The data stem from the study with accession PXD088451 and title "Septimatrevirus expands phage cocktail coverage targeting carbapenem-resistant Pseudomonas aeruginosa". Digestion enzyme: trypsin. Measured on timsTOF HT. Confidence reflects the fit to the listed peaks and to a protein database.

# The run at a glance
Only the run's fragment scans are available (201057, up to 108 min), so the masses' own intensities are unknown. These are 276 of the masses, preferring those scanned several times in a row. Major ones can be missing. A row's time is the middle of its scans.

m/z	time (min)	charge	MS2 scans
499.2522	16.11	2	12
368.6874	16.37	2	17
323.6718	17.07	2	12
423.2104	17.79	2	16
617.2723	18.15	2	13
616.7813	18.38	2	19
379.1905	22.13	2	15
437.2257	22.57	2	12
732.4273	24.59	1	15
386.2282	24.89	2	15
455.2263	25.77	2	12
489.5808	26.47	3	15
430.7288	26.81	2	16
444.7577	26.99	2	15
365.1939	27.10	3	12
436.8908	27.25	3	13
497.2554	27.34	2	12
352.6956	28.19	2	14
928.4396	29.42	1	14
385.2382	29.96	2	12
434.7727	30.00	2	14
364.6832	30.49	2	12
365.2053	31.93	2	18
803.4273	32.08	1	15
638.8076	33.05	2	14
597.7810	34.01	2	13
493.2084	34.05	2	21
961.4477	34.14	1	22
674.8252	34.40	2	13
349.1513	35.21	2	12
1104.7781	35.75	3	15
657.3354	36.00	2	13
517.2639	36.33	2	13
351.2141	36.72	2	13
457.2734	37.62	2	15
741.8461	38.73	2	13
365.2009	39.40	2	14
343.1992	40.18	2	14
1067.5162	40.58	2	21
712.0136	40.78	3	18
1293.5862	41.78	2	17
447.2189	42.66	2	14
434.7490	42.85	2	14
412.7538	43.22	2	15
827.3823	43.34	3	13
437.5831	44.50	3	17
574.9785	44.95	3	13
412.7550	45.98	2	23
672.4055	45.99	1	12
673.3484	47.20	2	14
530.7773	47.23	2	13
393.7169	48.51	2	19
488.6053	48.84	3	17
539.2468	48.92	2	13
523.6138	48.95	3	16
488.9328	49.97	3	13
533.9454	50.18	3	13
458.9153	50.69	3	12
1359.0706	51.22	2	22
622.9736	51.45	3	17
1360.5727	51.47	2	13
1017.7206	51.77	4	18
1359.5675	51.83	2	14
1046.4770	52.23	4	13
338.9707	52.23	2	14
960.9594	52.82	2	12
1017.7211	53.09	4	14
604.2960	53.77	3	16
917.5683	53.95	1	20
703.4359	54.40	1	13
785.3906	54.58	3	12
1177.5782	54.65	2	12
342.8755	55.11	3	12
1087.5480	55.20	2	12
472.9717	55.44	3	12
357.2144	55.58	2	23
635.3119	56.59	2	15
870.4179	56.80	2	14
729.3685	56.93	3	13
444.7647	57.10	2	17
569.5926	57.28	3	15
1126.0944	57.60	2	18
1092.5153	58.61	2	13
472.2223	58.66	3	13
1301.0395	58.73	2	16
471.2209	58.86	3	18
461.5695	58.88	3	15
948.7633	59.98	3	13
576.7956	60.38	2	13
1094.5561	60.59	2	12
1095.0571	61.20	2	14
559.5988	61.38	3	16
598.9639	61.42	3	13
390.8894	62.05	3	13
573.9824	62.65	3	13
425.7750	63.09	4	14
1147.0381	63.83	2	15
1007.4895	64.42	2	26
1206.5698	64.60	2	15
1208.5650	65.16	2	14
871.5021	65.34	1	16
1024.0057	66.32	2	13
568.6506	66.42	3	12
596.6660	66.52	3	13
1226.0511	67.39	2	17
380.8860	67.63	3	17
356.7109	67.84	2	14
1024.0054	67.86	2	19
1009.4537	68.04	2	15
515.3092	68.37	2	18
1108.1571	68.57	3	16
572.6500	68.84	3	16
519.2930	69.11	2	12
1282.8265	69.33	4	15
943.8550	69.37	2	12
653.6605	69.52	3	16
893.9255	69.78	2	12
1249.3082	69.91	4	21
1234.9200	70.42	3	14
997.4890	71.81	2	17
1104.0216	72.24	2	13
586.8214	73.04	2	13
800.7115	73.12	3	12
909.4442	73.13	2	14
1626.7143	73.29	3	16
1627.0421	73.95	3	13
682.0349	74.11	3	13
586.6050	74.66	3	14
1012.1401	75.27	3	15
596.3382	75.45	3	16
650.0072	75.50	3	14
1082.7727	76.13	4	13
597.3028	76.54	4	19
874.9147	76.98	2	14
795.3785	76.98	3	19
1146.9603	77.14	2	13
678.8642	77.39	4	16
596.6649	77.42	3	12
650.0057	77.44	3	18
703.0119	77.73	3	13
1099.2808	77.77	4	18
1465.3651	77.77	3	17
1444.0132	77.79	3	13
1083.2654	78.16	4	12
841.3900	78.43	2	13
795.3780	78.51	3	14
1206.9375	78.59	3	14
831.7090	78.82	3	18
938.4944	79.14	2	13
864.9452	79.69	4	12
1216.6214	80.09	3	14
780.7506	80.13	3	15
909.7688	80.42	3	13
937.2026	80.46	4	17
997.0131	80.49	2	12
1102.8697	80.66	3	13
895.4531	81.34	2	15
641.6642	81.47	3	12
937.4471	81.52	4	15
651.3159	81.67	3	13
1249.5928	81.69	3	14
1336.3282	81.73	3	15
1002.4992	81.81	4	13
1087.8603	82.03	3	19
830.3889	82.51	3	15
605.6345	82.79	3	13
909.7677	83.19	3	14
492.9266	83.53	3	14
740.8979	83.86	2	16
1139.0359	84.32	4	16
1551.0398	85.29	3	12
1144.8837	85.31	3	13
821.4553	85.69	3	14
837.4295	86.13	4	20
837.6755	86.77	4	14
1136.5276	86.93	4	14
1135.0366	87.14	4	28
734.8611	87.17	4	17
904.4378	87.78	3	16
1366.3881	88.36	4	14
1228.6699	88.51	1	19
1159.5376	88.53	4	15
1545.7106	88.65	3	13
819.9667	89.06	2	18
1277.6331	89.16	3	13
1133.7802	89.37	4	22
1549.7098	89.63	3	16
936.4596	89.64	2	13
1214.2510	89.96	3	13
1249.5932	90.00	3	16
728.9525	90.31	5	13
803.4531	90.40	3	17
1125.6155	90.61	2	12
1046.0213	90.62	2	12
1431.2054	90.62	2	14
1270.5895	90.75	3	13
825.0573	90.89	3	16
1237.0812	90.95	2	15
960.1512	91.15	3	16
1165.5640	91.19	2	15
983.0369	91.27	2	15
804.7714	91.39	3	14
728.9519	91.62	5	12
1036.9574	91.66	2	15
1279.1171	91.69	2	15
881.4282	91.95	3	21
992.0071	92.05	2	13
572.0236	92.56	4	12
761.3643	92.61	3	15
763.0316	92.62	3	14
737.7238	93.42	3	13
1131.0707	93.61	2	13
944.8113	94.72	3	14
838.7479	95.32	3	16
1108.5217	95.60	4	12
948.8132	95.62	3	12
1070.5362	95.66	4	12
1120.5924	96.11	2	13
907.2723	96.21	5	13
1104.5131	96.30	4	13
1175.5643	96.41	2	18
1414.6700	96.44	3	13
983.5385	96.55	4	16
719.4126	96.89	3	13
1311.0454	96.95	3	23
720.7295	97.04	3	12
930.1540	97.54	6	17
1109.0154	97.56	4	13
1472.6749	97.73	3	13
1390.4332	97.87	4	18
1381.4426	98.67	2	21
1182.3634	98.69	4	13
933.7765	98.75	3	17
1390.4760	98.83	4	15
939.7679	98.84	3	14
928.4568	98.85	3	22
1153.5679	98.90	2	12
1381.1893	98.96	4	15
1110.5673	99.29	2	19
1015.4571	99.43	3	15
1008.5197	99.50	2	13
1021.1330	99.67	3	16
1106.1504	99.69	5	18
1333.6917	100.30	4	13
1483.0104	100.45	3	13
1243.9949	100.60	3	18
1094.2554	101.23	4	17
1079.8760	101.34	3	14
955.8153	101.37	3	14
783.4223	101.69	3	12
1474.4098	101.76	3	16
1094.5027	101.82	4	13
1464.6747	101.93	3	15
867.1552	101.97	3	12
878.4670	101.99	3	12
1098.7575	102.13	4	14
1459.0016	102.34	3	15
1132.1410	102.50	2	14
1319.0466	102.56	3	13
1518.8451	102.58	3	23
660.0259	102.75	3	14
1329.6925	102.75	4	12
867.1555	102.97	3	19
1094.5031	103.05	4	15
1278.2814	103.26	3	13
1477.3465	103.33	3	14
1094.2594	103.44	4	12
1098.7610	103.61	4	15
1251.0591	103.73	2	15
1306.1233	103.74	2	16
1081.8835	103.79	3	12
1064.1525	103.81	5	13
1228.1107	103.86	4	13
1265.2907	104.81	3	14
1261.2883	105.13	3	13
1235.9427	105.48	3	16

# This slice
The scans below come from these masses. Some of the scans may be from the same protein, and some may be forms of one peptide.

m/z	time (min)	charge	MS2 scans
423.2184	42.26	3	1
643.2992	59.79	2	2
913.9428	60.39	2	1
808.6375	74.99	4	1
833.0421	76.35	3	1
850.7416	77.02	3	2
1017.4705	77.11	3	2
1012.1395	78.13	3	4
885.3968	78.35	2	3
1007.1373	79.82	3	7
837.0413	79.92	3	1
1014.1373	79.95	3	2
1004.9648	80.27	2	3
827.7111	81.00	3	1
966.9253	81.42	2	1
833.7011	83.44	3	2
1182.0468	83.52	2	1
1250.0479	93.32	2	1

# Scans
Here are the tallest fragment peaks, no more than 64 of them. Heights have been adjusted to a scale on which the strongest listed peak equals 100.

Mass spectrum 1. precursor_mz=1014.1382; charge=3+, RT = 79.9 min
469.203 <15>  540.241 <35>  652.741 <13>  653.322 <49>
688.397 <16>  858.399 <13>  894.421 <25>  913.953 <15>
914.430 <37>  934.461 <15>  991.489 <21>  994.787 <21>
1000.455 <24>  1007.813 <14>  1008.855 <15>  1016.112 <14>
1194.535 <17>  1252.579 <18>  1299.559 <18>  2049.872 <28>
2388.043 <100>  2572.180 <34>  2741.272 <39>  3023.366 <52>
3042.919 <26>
Proposed sequence: GGGEPAAIYFDNSQTGWYLGMDKDGQLK + a sodium ion in place of a proton (+21.982 Da) (site open)
Reliability: low, 40%
Peak identities:
* 2388.043 = y20
* 653.322 = b8
* 540.241 = b7
* 2572.180 = y22
* 2049.872 = b19
* 991.489 = y9
* 1194.535 = y20^2
* 688.397 = y6
* 934.461 = y8
* 469.203 = b6
* 913.953 = y16^2

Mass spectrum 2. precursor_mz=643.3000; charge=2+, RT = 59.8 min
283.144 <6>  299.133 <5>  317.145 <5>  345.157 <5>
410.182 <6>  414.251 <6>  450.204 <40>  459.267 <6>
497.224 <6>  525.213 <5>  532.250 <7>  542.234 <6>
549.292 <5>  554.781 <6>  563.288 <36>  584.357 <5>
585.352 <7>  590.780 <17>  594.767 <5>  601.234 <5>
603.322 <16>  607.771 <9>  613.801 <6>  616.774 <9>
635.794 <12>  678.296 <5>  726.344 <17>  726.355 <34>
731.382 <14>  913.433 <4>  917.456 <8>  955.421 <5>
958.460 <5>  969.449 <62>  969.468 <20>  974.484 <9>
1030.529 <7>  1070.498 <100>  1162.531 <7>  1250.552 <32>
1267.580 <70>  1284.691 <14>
Proposed sequence: SQTGWYLGMDK
Reliability: very high, 99%
Peak identities:
* 1070.498 = y9
* 969.449 = y8
* 450.204 = y4
* 563.288 = y5
* 726.344 = y6
* 590.780 = y10-H2O^2
* 542.234 = b5-H2O
* 299.133 = b3-H2O
* 345.157 = internal TGW
* 317.145 = b3

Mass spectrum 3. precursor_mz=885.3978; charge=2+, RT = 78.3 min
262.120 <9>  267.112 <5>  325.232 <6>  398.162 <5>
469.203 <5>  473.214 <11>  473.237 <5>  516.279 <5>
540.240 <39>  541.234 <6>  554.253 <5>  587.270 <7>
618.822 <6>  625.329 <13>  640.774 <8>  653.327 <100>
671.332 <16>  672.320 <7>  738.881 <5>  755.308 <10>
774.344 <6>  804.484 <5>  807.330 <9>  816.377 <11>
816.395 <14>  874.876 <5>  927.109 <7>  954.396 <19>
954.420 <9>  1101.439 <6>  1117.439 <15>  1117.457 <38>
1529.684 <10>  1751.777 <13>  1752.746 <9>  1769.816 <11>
Proposed sequence: GGGEPAAIYFDNSQTGW
Reliability: high, 90%
Peak identities:
* 653.327 = b8
* 540.240 = b7
* 1117.457 = y9
* 954.396 = y8
* 816.395 = b9
* 625.329 = a8
* 473.214 = y4-H2O
* 262.120 = y2
* 807.330 = y7
* 398.162 = b5
* 516.279 = internal PAAIY
* 469.203 = b6

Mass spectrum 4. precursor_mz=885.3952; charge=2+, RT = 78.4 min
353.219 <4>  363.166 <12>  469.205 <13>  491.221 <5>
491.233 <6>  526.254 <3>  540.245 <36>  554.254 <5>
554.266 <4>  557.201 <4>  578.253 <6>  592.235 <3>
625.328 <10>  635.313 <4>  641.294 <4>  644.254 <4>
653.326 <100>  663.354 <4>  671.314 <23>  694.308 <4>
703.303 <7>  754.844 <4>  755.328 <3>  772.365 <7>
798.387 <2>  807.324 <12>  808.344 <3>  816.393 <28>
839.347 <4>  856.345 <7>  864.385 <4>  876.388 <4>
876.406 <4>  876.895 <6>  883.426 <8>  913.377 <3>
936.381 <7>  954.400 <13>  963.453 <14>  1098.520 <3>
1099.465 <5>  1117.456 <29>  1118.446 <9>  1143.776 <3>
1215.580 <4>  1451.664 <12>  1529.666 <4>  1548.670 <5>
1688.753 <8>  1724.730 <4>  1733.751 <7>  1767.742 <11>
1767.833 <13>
The same precursor as scan 3 and at about the same time. The peaks in common include that scan's b6, b7, b8, b9, y7, y8 and y9.
Proposed sequence: GGGEPAAIYFDNSQTGW
Reliability: very high, 99%
Peak identities:
* 653.326 = b8
* 540.245 = b7
* 1117.456 = y9
* 816.393 = b9
* 963.453 = b10
* 954.400 = y8
* 469.205 = b6
* 807.324 = y7
* 363.166 = y3
* 1451.664 = y13-H2O
* 625.328 = a8
* 936.381 = y8-H2O
* 876.895 = p-NH3^2
* 578.253 = y5
* 491.221 = y4
* 1548.670 = b16-NH3
* 1099.465 = y9-H2O
* 353.219 = internal PAAI
* 635.313 = b8-H2O
* 663.354 = internal PAAIYF
* 876.388 = p-H2O^2
* 798.387 = b9-H2O

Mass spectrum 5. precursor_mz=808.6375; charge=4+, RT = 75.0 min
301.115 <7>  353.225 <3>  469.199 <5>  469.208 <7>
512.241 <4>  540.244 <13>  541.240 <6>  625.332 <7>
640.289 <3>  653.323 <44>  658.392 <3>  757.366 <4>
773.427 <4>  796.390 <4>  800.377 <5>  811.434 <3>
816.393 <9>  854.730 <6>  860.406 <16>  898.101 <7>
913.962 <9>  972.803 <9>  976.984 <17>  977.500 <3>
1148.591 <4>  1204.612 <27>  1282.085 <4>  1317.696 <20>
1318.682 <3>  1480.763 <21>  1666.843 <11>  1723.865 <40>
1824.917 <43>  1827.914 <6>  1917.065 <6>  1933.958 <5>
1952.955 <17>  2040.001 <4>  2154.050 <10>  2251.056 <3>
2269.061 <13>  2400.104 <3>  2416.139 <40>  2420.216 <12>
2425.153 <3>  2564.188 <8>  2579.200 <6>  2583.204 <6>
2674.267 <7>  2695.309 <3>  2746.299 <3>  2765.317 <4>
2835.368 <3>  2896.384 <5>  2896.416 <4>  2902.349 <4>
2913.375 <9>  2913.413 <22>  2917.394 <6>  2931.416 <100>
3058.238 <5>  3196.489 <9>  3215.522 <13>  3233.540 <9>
Against scan 3, the neutral mass is about 1461.74 Da heavier. Recurring here: scan 3's b6, b7, b8 and b9. Moved by the same mass: scan 3's y2 to 1723.865 (y14 here), y7 to 2269.061 (y19 here), y8 to 2416.139 (y20 here), y9 to 2579.200 (y21 here).
Proposed sequence: GGGEPAAIYFDNSQTGWYLGMDKDGQLK[Carbamidomethyl]R
Reliability: moderate, 65%
Peak identities:
* 2931.416 = y25
* 653.323 = b8
* 1824.917 = y15
* 1723.865 = y14
* 2416.139 = y20
* 1204.612 = y10
* 2913.413 = y25-H2O
* 1480.763 = y12
* 1317.696 = y11
* 1952.955 = y16
* 976.984 = y16^2
* 860.406 = y21^3
* 540.244 = b7
* 2269.061 = y19
* 1666.843 = y13
* 2154.050 = y18
* 816.393 = b9
* 2674.267 = y22-H2O
* 301.115 = b4
* 898.101 = y22^3
* 625.332 = a8
* 469.208 = b6
* 2579.200 = y21
* 2040.001 = y17
* 773.427 = y6
* 2251.056 = y19-H2O
* 2746.299 = y23-NH3
* 658.392 = y5

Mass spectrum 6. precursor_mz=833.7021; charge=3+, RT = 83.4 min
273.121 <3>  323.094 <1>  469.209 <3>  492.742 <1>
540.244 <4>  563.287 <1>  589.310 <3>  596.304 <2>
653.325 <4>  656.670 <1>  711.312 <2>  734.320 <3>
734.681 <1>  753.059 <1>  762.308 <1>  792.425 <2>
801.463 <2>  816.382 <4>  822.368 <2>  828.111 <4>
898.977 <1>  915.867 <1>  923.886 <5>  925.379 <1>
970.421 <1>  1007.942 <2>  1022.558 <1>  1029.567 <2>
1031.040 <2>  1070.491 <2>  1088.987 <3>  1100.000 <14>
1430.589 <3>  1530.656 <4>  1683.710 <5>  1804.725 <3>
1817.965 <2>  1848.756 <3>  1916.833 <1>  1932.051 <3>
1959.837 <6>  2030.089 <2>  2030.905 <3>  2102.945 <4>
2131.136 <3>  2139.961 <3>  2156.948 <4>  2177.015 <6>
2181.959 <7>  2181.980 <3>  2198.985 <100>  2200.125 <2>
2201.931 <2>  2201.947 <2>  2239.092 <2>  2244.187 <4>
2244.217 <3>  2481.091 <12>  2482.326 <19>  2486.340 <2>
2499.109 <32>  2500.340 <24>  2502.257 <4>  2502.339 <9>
Proposed sequence: GGGEPAAIYFDNSQTGWYLGMDK and a sodium ion in place of a proton (+21.982 Da), position not fixed by the fragments
Reliability: low, 40%
Peak identities:
* 2198.985 = y19
* 1100.000 = y19^2
* 2181.959 = y19-NH3
* 1959.837 = y16
* 923.886 = y15^2
* 1683.710 = y14
* 1530.656 = b15
* 540.244 = b7
* 653.325 = b8
* 816.382 = b9
* 2030.905 = y17
* 469.209 = b6
* 1070.491 = y9
* 563.287 = y5

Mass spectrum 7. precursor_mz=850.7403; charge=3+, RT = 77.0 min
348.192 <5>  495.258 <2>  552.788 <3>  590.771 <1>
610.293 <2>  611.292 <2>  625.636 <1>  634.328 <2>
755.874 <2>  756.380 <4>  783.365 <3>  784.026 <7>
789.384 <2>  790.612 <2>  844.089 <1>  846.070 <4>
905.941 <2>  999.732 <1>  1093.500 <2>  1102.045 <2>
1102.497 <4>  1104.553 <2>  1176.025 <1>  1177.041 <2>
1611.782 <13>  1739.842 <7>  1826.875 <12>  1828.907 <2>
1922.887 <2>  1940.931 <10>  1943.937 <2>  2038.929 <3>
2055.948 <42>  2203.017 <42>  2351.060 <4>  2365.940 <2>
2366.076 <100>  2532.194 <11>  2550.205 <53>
Proposed sequence: AIYFDNSQTGWYLGMDKDGQLK
Reliability: high, 90%
Peak identities:
* 2366.076 = y20
* 2550.205 = p
* 2055.948 = y18
* 2203.017 = y19
* 1611.782 = y14
* 1826.875 = y16
* 1940.931 = y17
* 1739.842 = y15
* 348.192 = b3
* 552.788 = y10^2
* 2038.929 = y18-NH3
* 610.293 = b5
* 634.328 = y11^2
* 495.258 = b4
* 1922.887 = y17-H2O
* 755.874 = y13^2
* 1093.500 = y19-NH3^2

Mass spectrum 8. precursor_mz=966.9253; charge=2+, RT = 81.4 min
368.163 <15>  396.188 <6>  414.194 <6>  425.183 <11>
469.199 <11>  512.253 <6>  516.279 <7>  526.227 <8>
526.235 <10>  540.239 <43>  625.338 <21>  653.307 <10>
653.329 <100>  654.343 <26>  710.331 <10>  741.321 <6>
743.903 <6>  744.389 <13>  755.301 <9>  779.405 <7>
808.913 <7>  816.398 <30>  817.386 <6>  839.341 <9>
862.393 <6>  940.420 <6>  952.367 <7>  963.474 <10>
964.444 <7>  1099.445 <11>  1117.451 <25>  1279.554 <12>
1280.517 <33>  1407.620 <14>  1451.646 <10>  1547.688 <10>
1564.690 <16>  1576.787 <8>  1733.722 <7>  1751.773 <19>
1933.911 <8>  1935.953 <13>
Relative to scan 3, this peptide measures about 163.06 Da heavier. Shared peaks include that scan's b6, b7, b8 and b9. Moved by the same mass: scan 3's y2 to 425.183 (y3 here), y8 to 1117.451 (y9 here), y9 to 1280.517 (y10 here).
Proposed sequence: GGGEPAAIYFDNSQTGWY
Reliability: very high, 99%
Peak identities:
* 653.329 = b8
* 540.239 = b7
* 1280.517 = y10
* 816.398 = b9
* 1117.451 = y9
* 1751.773 = b17
* 368.163 = y2
* 1407.620 = b14
* 1279.554 = b13
* 425.183 = y3
* 1099.445 = y9-H2O
* 469.199 = b6
* 963.474 = b10
* 1547.688 = b16-H2O
* 526.227 = y4
* 952.367 = y8-H2O
* 1733.722 = b17-H2O
* 516.279 = internal PAAIY
* 741.321 = y6

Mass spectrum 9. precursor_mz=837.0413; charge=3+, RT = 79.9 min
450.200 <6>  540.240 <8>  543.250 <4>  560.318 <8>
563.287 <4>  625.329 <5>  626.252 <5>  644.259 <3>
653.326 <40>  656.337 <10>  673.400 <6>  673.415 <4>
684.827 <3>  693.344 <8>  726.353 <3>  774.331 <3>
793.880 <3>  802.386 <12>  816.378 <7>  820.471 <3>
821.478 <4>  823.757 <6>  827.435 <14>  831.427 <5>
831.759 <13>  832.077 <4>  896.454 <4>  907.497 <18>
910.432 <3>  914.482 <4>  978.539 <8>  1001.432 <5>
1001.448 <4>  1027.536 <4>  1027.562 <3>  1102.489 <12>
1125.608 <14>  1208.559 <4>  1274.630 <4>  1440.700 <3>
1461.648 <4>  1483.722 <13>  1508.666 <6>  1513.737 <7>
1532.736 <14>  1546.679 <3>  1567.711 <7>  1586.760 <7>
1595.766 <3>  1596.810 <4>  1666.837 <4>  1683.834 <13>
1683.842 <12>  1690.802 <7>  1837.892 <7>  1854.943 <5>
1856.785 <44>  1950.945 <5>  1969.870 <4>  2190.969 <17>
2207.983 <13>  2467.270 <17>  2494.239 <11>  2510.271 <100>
Proposed sequence: GGGEPAAIYFDNSQTGW[Dioxidation]YLGMDK
Reliability: low, 40%
Peak identities:
* 1856.785 = y15
* 653.326 = b8
* 2190.969 = y19-H2O
* 1102.489 = y9
* 540.240 = b7
* 816.378 = b9
* 1508.666 = b15
* 450.200 = y4
* 1001.432 = y8
* 625.329 = a8
* 1969.870 = y16
* 563.287 = y5
* 726.353 = y6

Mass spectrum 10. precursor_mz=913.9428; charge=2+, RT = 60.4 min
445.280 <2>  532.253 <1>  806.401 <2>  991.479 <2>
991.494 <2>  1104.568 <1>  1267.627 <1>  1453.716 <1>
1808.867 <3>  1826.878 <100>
Relative to scan 2, the neutral mass is about 541.29 Da heavier. Moved by the same mass: that scan's y4 to 991.494 (y9 here), y5 to 1104.568 (y10 here), y6 to 1267.627 (y11 here).
Proposed sequence: SQTGWYLGMDKDGQLK
Reliability: high, 90%
Peak identities:
* 1826.878 = p
* 806.401 = y14^2
* 991.494 = y9
* 445.280 = y4
* 1267.627 = y11
* 1104.568 = y10
* 1453.716 = y12

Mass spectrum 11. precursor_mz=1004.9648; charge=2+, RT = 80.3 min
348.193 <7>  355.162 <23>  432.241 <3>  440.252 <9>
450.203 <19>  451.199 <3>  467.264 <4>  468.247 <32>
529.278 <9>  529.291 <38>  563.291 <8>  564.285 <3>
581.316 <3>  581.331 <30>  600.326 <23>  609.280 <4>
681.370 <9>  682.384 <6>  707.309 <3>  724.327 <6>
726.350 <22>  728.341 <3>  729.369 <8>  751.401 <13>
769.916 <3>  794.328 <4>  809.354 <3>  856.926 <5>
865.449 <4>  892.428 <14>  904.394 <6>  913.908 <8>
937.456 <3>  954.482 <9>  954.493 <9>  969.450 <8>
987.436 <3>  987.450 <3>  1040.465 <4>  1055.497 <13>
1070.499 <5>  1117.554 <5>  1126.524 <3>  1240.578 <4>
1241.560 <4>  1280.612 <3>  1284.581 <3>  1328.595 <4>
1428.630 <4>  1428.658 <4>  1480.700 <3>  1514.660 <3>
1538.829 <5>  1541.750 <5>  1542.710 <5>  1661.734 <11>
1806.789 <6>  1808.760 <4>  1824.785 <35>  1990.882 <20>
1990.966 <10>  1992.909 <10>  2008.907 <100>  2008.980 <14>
Relative to scan 7, the neutral mass is about 541.28 Da lighter. Recurring here: scan 7's b3. Shifted by that mass: that scan's y14 to 1070.499 (y9 here), y18 to 1514.660 (y13 here), y19 to 1661.734 (y14 here), y20 to 1824.785 (y15 here).
Proposed sequence: AIYFDNSQTGWYLGMDK
Reliability: very high, 99%
Peak identities:
* 2008.907 = p
* 1824.785 = y15
* 726.350 = y6
* 450.203 = y4
* 1661.734 = y14
* 563.291 = y5
* 969.450 = y8
* 348.193 = b3
* 1806.789 = y15-H2O
* 904.394 = y15-NH3^2
* 724.327 = b6
* 1070.499 = y9
* 1542.710 = b13-NH3
* 1428.630 = b12-H2O
* 1040.465 = b9
* 794.328 = b7-NH3
* 707.309 = b6-NH3
* 1514.660 = y13

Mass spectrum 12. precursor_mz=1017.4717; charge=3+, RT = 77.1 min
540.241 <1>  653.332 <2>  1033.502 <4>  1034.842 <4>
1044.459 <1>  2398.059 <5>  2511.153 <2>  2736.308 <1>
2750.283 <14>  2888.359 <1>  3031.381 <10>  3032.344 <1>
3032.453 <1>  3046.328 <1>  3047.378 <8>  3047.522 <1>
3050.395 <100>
Proposed sequence: GGGEPAAIYFDNSQTGW[Oxidation]YLGM[Oxidation]DKDGQLK
Reliability: very low, 30%
Peak identities:
* 3050.395 = p
* 2750.283 = y24
* 2398.059 = y20
* 653.332 = b8
* 2511.153 = y21
* 1044.459 = y18^2
* 540.241 = b7

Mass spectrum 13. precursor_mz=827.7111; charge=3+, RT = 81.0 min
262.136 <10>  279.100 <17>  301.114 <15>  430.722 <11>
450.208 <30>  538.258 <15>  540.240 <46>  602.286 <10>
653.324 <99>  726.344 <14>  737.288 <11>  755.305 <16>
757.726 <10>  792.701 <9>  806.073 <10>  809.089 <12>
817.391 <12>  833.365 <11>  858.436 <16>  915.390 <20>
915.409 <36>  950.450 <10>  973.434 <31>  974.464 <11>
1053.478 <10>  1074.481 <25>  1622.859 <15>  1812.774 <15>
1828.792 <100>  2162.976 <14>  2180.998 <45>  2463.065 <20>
Proposed sequence: GGGEPAAIYFDNSQTGW[Trp->Kynurenin]YLGMDK
Reliability: low, 40%
Peak identities:
* 1828.792 = y15
* 653.324 = b8
* 540.240 = b7
* 2180.998 = y19
* 973.434 = y8
* 450.208 = y4
* 1074.481 = y9
* 301.114 = b4
* 2162.976 = y19-H2O
* 726.344 = y6
* 833.365 = y14^2
* 262.136 = y2

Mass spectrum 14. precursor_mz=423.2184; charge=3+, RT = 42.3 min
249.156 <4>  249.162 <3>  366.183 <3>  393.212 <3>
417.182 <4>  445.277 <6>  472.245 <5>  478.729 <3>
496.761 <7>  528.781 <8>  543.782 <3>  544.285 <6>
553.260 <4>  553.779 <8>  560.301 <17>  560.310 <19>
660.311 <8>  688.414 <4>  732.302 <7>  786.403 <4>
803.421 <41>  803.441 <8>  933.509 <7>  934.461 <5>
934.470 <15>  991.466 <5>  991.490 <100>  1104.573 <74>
Relative to scan 10, the neutral mass is about 559.24 Da lighter. Recurring here: scan 10's y4, y9 and y10.
Proposed sequence: YLGMDKDGQLK
Reliability: very high, 99%
Peak identities:
* 991.490 = y9
* 1104.573 = y10
* 803.421 = y7
* 560.301 = y5
* 934.470 = y8
* 445.277 = y4
* 544.285 = y10-NH3^2
* 786.403 = y7-NH3
* 417.182 = internal LGMD
* 543.782 = y10-H2O^2
* 393.212 = y7-H2O^2
* 249.162 = a2

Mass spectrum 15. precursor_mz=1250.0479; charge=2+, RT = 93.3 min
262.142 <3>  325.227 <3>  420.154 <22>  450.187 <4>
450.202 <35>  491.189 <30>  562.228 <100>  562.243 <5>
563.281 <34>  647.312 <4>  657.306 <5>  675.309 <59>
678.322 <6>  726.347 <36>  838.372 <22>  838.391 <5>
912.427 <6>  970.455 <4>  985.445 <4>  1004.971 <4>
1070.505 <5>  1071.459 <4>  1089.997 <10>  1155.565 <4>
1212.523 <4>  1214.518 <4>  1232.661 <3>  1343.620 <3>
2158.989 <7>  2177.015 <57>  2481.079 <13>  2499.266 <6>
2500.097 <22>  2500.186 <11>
Compared with scan 11, this peptide measures about 490.17 Da heavier. Recurring here: that scan's y4, y5, y6 and y9. Shifted by that mass: scan 11's b3 to 838.372 (b9 here), b6 to 1214.518 (b12 here).
Proposed sequence: GGGEPAAIYFDNSQTGWYLGMDK, carrying a sodium ion in place of a proton (+21.982 Da) at an undetermined site
Reliability: high, 90%
Peak identities:
* 562.228 = b7
* 675.309 = b8
* 2177.015 = y19
* 726.347 = y6
* 450.202 = y4
* 563.281 = y5
* 491.189 = b6
* 420.154 = b5
* 838.372 = b9
* 2158.989 = y19-H2O
* 912.427 = y7
* 657.306 = b8-H2O
* 1070.505 = y9
* 1004.971 = y17^2
* 985.445 = b10
* 1214.518 = b12
* 1212.523 = y22-H2O^2
* 262.142 = y2

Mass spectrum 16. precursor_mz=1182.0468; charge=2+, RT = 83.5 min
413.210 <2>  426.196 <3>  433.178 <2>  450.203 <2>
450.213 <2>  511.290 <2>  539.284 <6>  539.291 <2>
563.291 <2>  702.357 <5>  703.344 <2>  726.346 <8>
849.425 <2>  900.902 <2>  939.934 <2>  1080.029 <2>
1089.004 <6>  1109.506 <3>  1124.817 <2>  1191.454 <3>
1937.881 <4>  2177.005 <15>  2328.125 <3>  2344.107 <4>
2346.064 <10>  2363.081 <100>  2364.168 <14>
Compared with scan 11, the neutral mass is about 354.16 Da heavier. Recurring here: scan 11's y4, y5 and y6. Moved by the same mass: that scan's b3 to 702.357 (b7 here).
Proposed sequence: GEPAAIYFDNSQTGWYLGMDK
Reliability: high, 90%
Peak identities:
* 2363.081 = p
* 2177.005 = y19
* 726.346 = y6
* 539.284 = b6
* 1089.004 = y19^2
* 702.357 = b7
* 1937.881 = y16
* 426.196 = b5
* 450.203 = y4
* 511.290 = a6
* 563.291 = y5
* 849.425 = b8
* 433.178 = y4-NH3

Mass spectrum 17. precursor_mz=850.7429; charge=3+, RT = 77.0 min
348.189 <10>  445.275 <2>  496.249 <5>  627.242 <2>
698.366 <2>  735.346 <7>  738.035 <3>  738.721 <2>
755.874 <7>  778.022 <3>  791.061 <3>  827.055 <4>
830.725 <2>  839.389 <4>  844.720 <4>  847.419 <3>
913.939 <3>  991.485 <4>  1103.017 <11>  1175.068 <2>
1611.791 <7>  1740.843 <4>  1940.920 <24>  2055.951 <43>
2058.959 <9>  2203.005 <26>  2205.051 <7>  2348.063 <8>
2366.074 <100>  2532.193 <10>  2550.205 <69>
Same precursor as scan 7 and at about the same time. Recurring here: scan 7's b3, y13^2, y14, y17, y18, y19 and y20.
Proposed sequence: AIYFDNSQTGWYLGMDKDGQLK
Reliability: high, 90%
Peak identities:
* 2366.074 = y20
* 2550.205 = p
* 2055.951 = y18
* 2203.005 = y19
* 1940.920 = y17
* 348.189 = b3
* 2348.063 = y20-H2O
* 755.874 = y13^2
* 1611.791 = y14
* 496.249 = y9^2
* 827.055 = y21^3
* 991.485 = y9
* 844.720 = p-H2O^3
* 913.939 = y16^2
* 445.275 = y4

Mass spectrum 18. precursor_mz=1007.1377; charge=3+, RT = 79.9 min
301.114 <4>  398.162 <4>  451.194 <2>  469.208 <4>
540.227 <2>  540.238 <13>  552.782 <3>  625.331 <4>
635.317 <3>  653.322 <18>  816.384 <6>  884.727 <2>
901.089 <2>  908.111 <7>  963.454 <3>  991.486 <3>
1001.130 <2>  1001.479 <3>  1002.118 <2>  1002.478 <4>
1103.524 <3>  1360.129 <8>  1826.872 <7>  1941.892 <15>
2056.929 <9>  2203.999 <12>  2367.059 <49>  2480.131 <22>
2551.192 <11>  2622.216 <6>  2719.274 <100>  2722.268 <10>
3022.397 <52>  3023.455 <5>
Compared with scan 8, this peptide measures about 1086.56 Da heavier. The peaks in common include that scan's b6, b7, b8, b9 and b10. Moved by the same mass: scan 8's y9 to 2203.999 (y19 here), y10 to 2367.059 (y20 here).
Proposed sequence: GGGEPAAIYFDN[Deamidated]SQTGWYLGMDKDGQLK
Reliability: high, 85%
Peak identities:
* 2719.274 = y24
* 2367.059 = y20
* 2480.131 = y21
* 653.322 = b8
* 1941.892 = y17
* 540.238 = b7
* 2203.999 = y19
* 2551.192 = y22
* 2056.929 = y18
* 1360.129 = y24^2
* 1826.872 = y16
* 816.384 = b9
* 2622.216 = y23
* 469.208 = b6
* 398.162 = b5
* 625.331 = a8
* 301.114 = b4
* 552.782 = y10^2
* 635.317 = b8-H2O
* 991.486 = y9
* 963.454 = b10
* 451.194 = b6-H2O
* 1001.130 = p-H2O^3

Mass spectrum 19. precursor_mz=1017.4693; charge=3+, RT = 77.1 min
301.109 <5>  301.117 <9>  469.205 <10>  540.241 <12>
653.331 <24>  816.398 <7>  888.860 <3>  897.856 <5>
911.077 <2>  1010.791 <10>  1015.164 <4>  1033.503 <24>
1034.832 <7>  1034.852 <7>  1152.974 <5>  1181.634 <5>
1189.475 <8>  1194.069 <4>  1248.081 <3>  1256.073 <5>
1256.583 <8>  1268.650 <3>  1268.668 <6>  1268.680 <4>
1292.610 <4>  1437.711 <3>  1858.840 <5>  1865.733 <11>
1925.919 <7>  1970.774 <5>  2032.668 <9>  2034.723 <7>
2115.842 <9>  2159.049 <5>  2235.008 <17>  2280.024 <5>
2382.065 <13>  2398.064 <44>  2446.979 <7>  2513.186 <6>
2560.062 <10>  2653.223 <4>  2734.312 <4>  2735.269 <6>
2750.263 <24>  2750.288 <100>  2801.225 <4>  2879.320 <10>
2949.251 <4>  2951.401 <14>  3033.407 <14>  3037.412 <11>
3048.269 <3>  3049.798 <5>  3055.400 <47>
Proposed sequence: GGGEPAAIYFDNSQTGW[Oxidation]YLGM[Oxidation]DKDGQLK
Reliability: very low, 30%
Peak identities:
* 2750.288 = y24
* 2398.064 = y20
* 653.331 = b8
* 2235.008 = y19
* 540.241 = b7
* 2879.320 = y25
* 469.205 = b6
* 301.117 = b4
* 1256.583 = y21^2 M+1
* 816.398 = b9
* 1858.840 = y16
* 1256.073 = y21^2
* 2653.223 = y23

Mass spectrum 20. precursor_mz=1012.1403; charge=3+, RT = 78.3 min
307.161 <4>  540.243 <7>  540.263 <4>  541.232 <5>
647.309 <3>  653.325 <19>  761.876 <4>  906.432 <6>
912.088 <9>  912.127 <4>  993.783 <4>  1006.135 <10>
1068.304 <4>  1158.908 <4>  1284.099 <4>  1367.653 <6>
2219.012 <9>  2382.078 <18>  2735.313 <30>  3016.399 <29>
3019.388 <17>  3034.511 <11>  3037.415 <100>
Proposed sequence: GGGEPAAIYFDNSQTGWYLGM[Oxidation]DKDGQLK
Reliability: very low, 30%
Runners-up: GGGEPAAIYFDNSQTGW[Oxidation]YLGMDKDGQLK (very low, 5%)
Localization is not certain.
Peak identities for the leading candidate:
* 653.325 = b8
* 2382.078 = y20
* 1006.135 = p-H2O^3
* 2219.012 = y19
* 540.243 = b7
* 1367.653 = y24^2

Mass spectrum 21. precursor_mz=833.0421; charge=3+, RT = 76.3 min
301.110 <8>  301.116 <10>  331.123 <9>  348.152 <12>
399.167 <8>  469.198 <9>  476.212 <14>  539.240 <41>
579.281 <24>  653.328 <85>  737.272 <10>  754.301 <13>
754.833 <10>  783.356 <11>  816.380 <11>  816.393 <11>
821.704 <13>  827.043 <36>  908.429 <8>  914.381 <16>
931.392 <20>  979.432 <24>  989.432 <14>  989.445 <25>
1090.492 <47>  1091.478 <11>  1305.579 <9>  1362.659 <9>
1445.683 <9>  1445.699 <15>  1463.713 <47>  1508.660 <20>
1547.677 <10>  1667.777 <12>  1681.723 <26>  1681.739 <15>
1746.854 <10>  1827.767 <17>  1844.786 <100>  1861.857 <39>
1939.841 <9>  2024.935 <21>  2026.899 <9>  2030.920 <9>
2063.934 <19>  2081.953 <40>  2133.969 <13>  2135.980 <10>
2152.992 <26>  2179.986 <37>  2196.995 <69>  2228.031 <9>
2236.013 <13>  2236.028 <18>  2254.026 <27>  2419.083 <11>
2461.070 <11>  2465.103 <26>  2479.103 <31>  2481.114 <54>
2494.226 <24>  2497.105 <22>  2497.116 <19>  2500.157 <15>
Proposed sequence: GGGEPAAIYFDNSQTGW[Trp->Kynurenin]YLGM[Oxidation]DK
Reliability: low, 40%
Peak identities:
* 1844.786 = y15
* 653.328 = b8
* 2196.995 = y19
* 1090.492 = y9
* 2081.953 = y18-H2O
* 2179.986 = y19-NH3
* 827.043 = p-H2O^3
* 1681.723 = y14
* 989.445 = y8
* 979.432 = y16^2
* 579.281 = y5
* 2497.105 = p
* 1508.660 = b15
* 1827.767 = y15-NH3
* 914.381 = y15-NH3^2
* 816.393 = b9
* 1547.677 = b16-H2O
* 301.116 = b4
* 469.198 = b6
* 1305.579 = y11
* 1939.841 = y16-H2O

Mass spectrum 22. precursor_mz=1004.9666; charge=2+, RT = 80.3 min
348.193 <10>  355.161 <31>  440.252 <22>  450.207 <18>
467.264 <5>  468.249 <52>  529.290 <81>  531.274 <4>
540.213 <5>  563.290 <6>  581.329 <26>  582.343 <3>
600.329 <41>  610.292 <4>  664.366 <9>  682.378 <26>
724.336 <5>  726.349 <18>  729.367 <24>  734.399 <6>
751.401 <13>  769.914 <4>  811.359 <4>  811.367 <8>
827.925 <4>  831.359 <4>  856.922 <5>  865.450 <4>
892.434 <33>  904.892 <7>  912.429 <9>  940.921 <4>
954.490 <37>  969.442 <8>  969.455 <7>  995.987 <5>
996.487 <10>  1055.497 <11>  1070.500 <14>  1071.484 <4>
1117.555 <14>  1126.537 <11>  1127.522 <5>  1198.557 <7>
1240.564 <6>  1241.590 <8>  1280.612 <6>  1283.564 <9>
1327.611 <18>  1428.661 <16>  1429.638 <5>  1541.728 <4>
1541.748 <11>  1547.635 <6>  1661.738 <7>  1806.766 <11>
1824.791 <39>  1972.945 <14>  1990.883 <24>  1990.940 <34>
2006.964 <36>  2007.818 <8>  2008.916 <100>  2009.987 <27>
The same precursor as scan 11 and at about the same time. The peaks in common include scan 11's b6, y4, y5, y6, y8, y9, y14 and y15.
Proposed sequence: AIYFDNSQTGWYLGMDK
Reliability: very high, 99%
Peak identities:
* 2008.916 = p
* 1824.791 = y15
* 450.207 = y4
* 726.349 = y6
* 1070.500 = y9
* 1806.766 = y15-H2O
* 348.193 = b3
* 912.429 = y7
* 1283.564 = b11
* 969.442 = y16^2
* 1198.557 = y10
* 1661.738 = y14
* 969.455 = y8
* 563.290 = y5
* 724.336 = b6
* 831.359 = y14^2
* 811.359 = b7
* 610.292 = b5
* 1541.728 = b13-H2O

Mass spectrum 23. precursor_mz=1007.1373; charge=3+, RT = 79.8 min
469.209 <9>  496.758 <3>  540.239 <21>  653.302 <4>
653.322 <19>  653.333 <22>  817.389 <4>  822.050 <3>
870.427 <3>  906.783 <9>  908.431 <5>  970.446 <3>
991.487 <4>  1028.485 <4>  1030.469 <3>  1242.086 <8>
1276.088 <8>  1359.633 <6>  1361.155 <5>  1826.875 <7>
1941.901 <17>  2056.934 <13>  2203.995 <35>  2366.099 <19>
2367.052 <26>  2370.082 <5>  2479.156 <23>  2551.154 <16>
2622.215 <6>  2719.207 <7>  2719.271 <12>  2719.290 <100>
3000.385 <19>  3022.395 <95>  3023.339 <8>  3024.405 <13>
Same precursor as scan 18 and at about the same time. Recurring here: scan 18's y16, y17, y18, y19, y20, y22, y23 and y24.
Proposed sequence: GGGEPAAIYFDN[Deamidated]SQTGWYLGMDKDGQLK
Reliability: high, 85%
Peak identities:
* 2203.995 = y19
* 2367.052 = y20
* 540.239 = b7
* 653.322 = b8
* 1941.901 = y17
* 2551.154 = y22
* 2056.934 = y18
* 2719.271 = y24
* 469.209 = b6
* 1276.088 = y22^2
* 1826.875 = y16
* 2622.215 = y23
* 991.487 = y9
* 870.427 = y15^2

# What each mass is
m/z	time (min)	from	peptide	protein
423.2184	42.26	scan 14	YLGMDKDGQLK	Tail fiber protein (A0AB39AI84)
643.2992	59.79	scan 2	SQTGWYLGMDK	Tail fiber protein (A0AB39AI84)
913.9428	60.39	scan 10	SQTGWYLGMDKDGQLK	Tail fiber protein (A0AB39AI84)
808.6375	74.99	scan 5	GGGEPAAIYFDNSQTGWYLGMDKDGQLK[Carbamidomethyl]R (uncertain)	Tail fiber protein (A0AB39AI84), if the peptide is right
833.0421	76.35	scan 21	GGGEPAAIYFDNSQTGW[Trp->Kynurenin]YLGM[Oxidation]DK (only a guess)	Tail fiber protein (A0AB39AI84), if the peptide is right
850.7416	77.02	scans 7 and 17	AIYFDNSQTGWYLGMDKDGQLK	Tail fiber protein (A0AB39AI84)
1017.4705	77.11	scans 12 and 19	GGGEPAAIYFDNSQTGW[Oxidation]YLGM[Oxidation]DKDGQLK (only a guess)	Tail fiber protein (A0AB39AI84), if the peptide is right
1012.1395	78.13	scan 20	GGGEPAAIYFDNSQTGWYLGM[Oxidation]DKDGQLK (only a guess)	Tail fiber protein (A0AB39AI84), if the peptide is right
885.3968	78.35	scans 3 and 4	GGGEPAAIYFDNSQTGW	Tail fiber protein (A0AB39AI84)
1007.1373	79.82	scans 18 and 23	GGGEPAAIYFDN[Deamidated]SQTGWYLGMDKDGQLK	Tail fiber protein (A0AB39AI84)
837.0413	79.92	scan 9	GGGEPAAIYFDNSQTGW[Dioxidation]YLGMDK (only a guess)	Tail fiber protein (A0AB39AI84), if the peptide is right
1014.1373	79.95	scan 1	GGGEPAAIYFDNSQTGWYLGMDKDGQLK plus a sodium ion in place of a proton (+21.982 Da), site not determined (only a guess)	Tail fiber protein (A0AB39AI84), if the peptide is right
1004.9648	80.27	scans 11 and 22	AIYFDNSQTGWYLGMDK	Tail fiber protein (A0AB39AI84)
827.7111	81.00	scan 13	GGGEPAAIYFDNSQTGW[Trp->Kynurenin]YLGMDK (only a guess)	Tail fiber protein (A0AB39AI84), if the peptide is right
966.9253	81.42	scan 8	GGGEPAAIYFDNSQTGWY	Tail fiber protein (A0AB39AI84)
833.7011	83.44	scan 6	GGGEPAAIYFDNSQTGWYLGMDK, carrying a sodium ion in place of a proton (+21.982 Da) at an undetermined site (only a guess)	Tail fiber protein (A0AB39AI84), if the peptide is right
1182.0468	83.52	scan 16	GEPAAIYFDNSQTGWYLGMDK	Tail fiber protein (A0AB39AI84)
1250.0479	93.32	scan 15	GGGEPAAIYFDNSQTGWYLGMDK with a sodium ion in place of a proton (+21.982 Da) (unlocalised)	Tail fiber protein (A0AB39AI84)

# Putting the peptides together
- Scans 2, 3, 4, 7, 8, 10, 11, 14, 15, 16, 17, 18, 22 and 23: 10 peptides of Tail fiber protein (A0AB39AI84, Pseudomonas phage Baskent_P2_ICU). These scans cover residues 592-619 of its 964 residues. Scans 1, 5, 6, 9, 12, 13, 19, 20 and 21 may belong here too.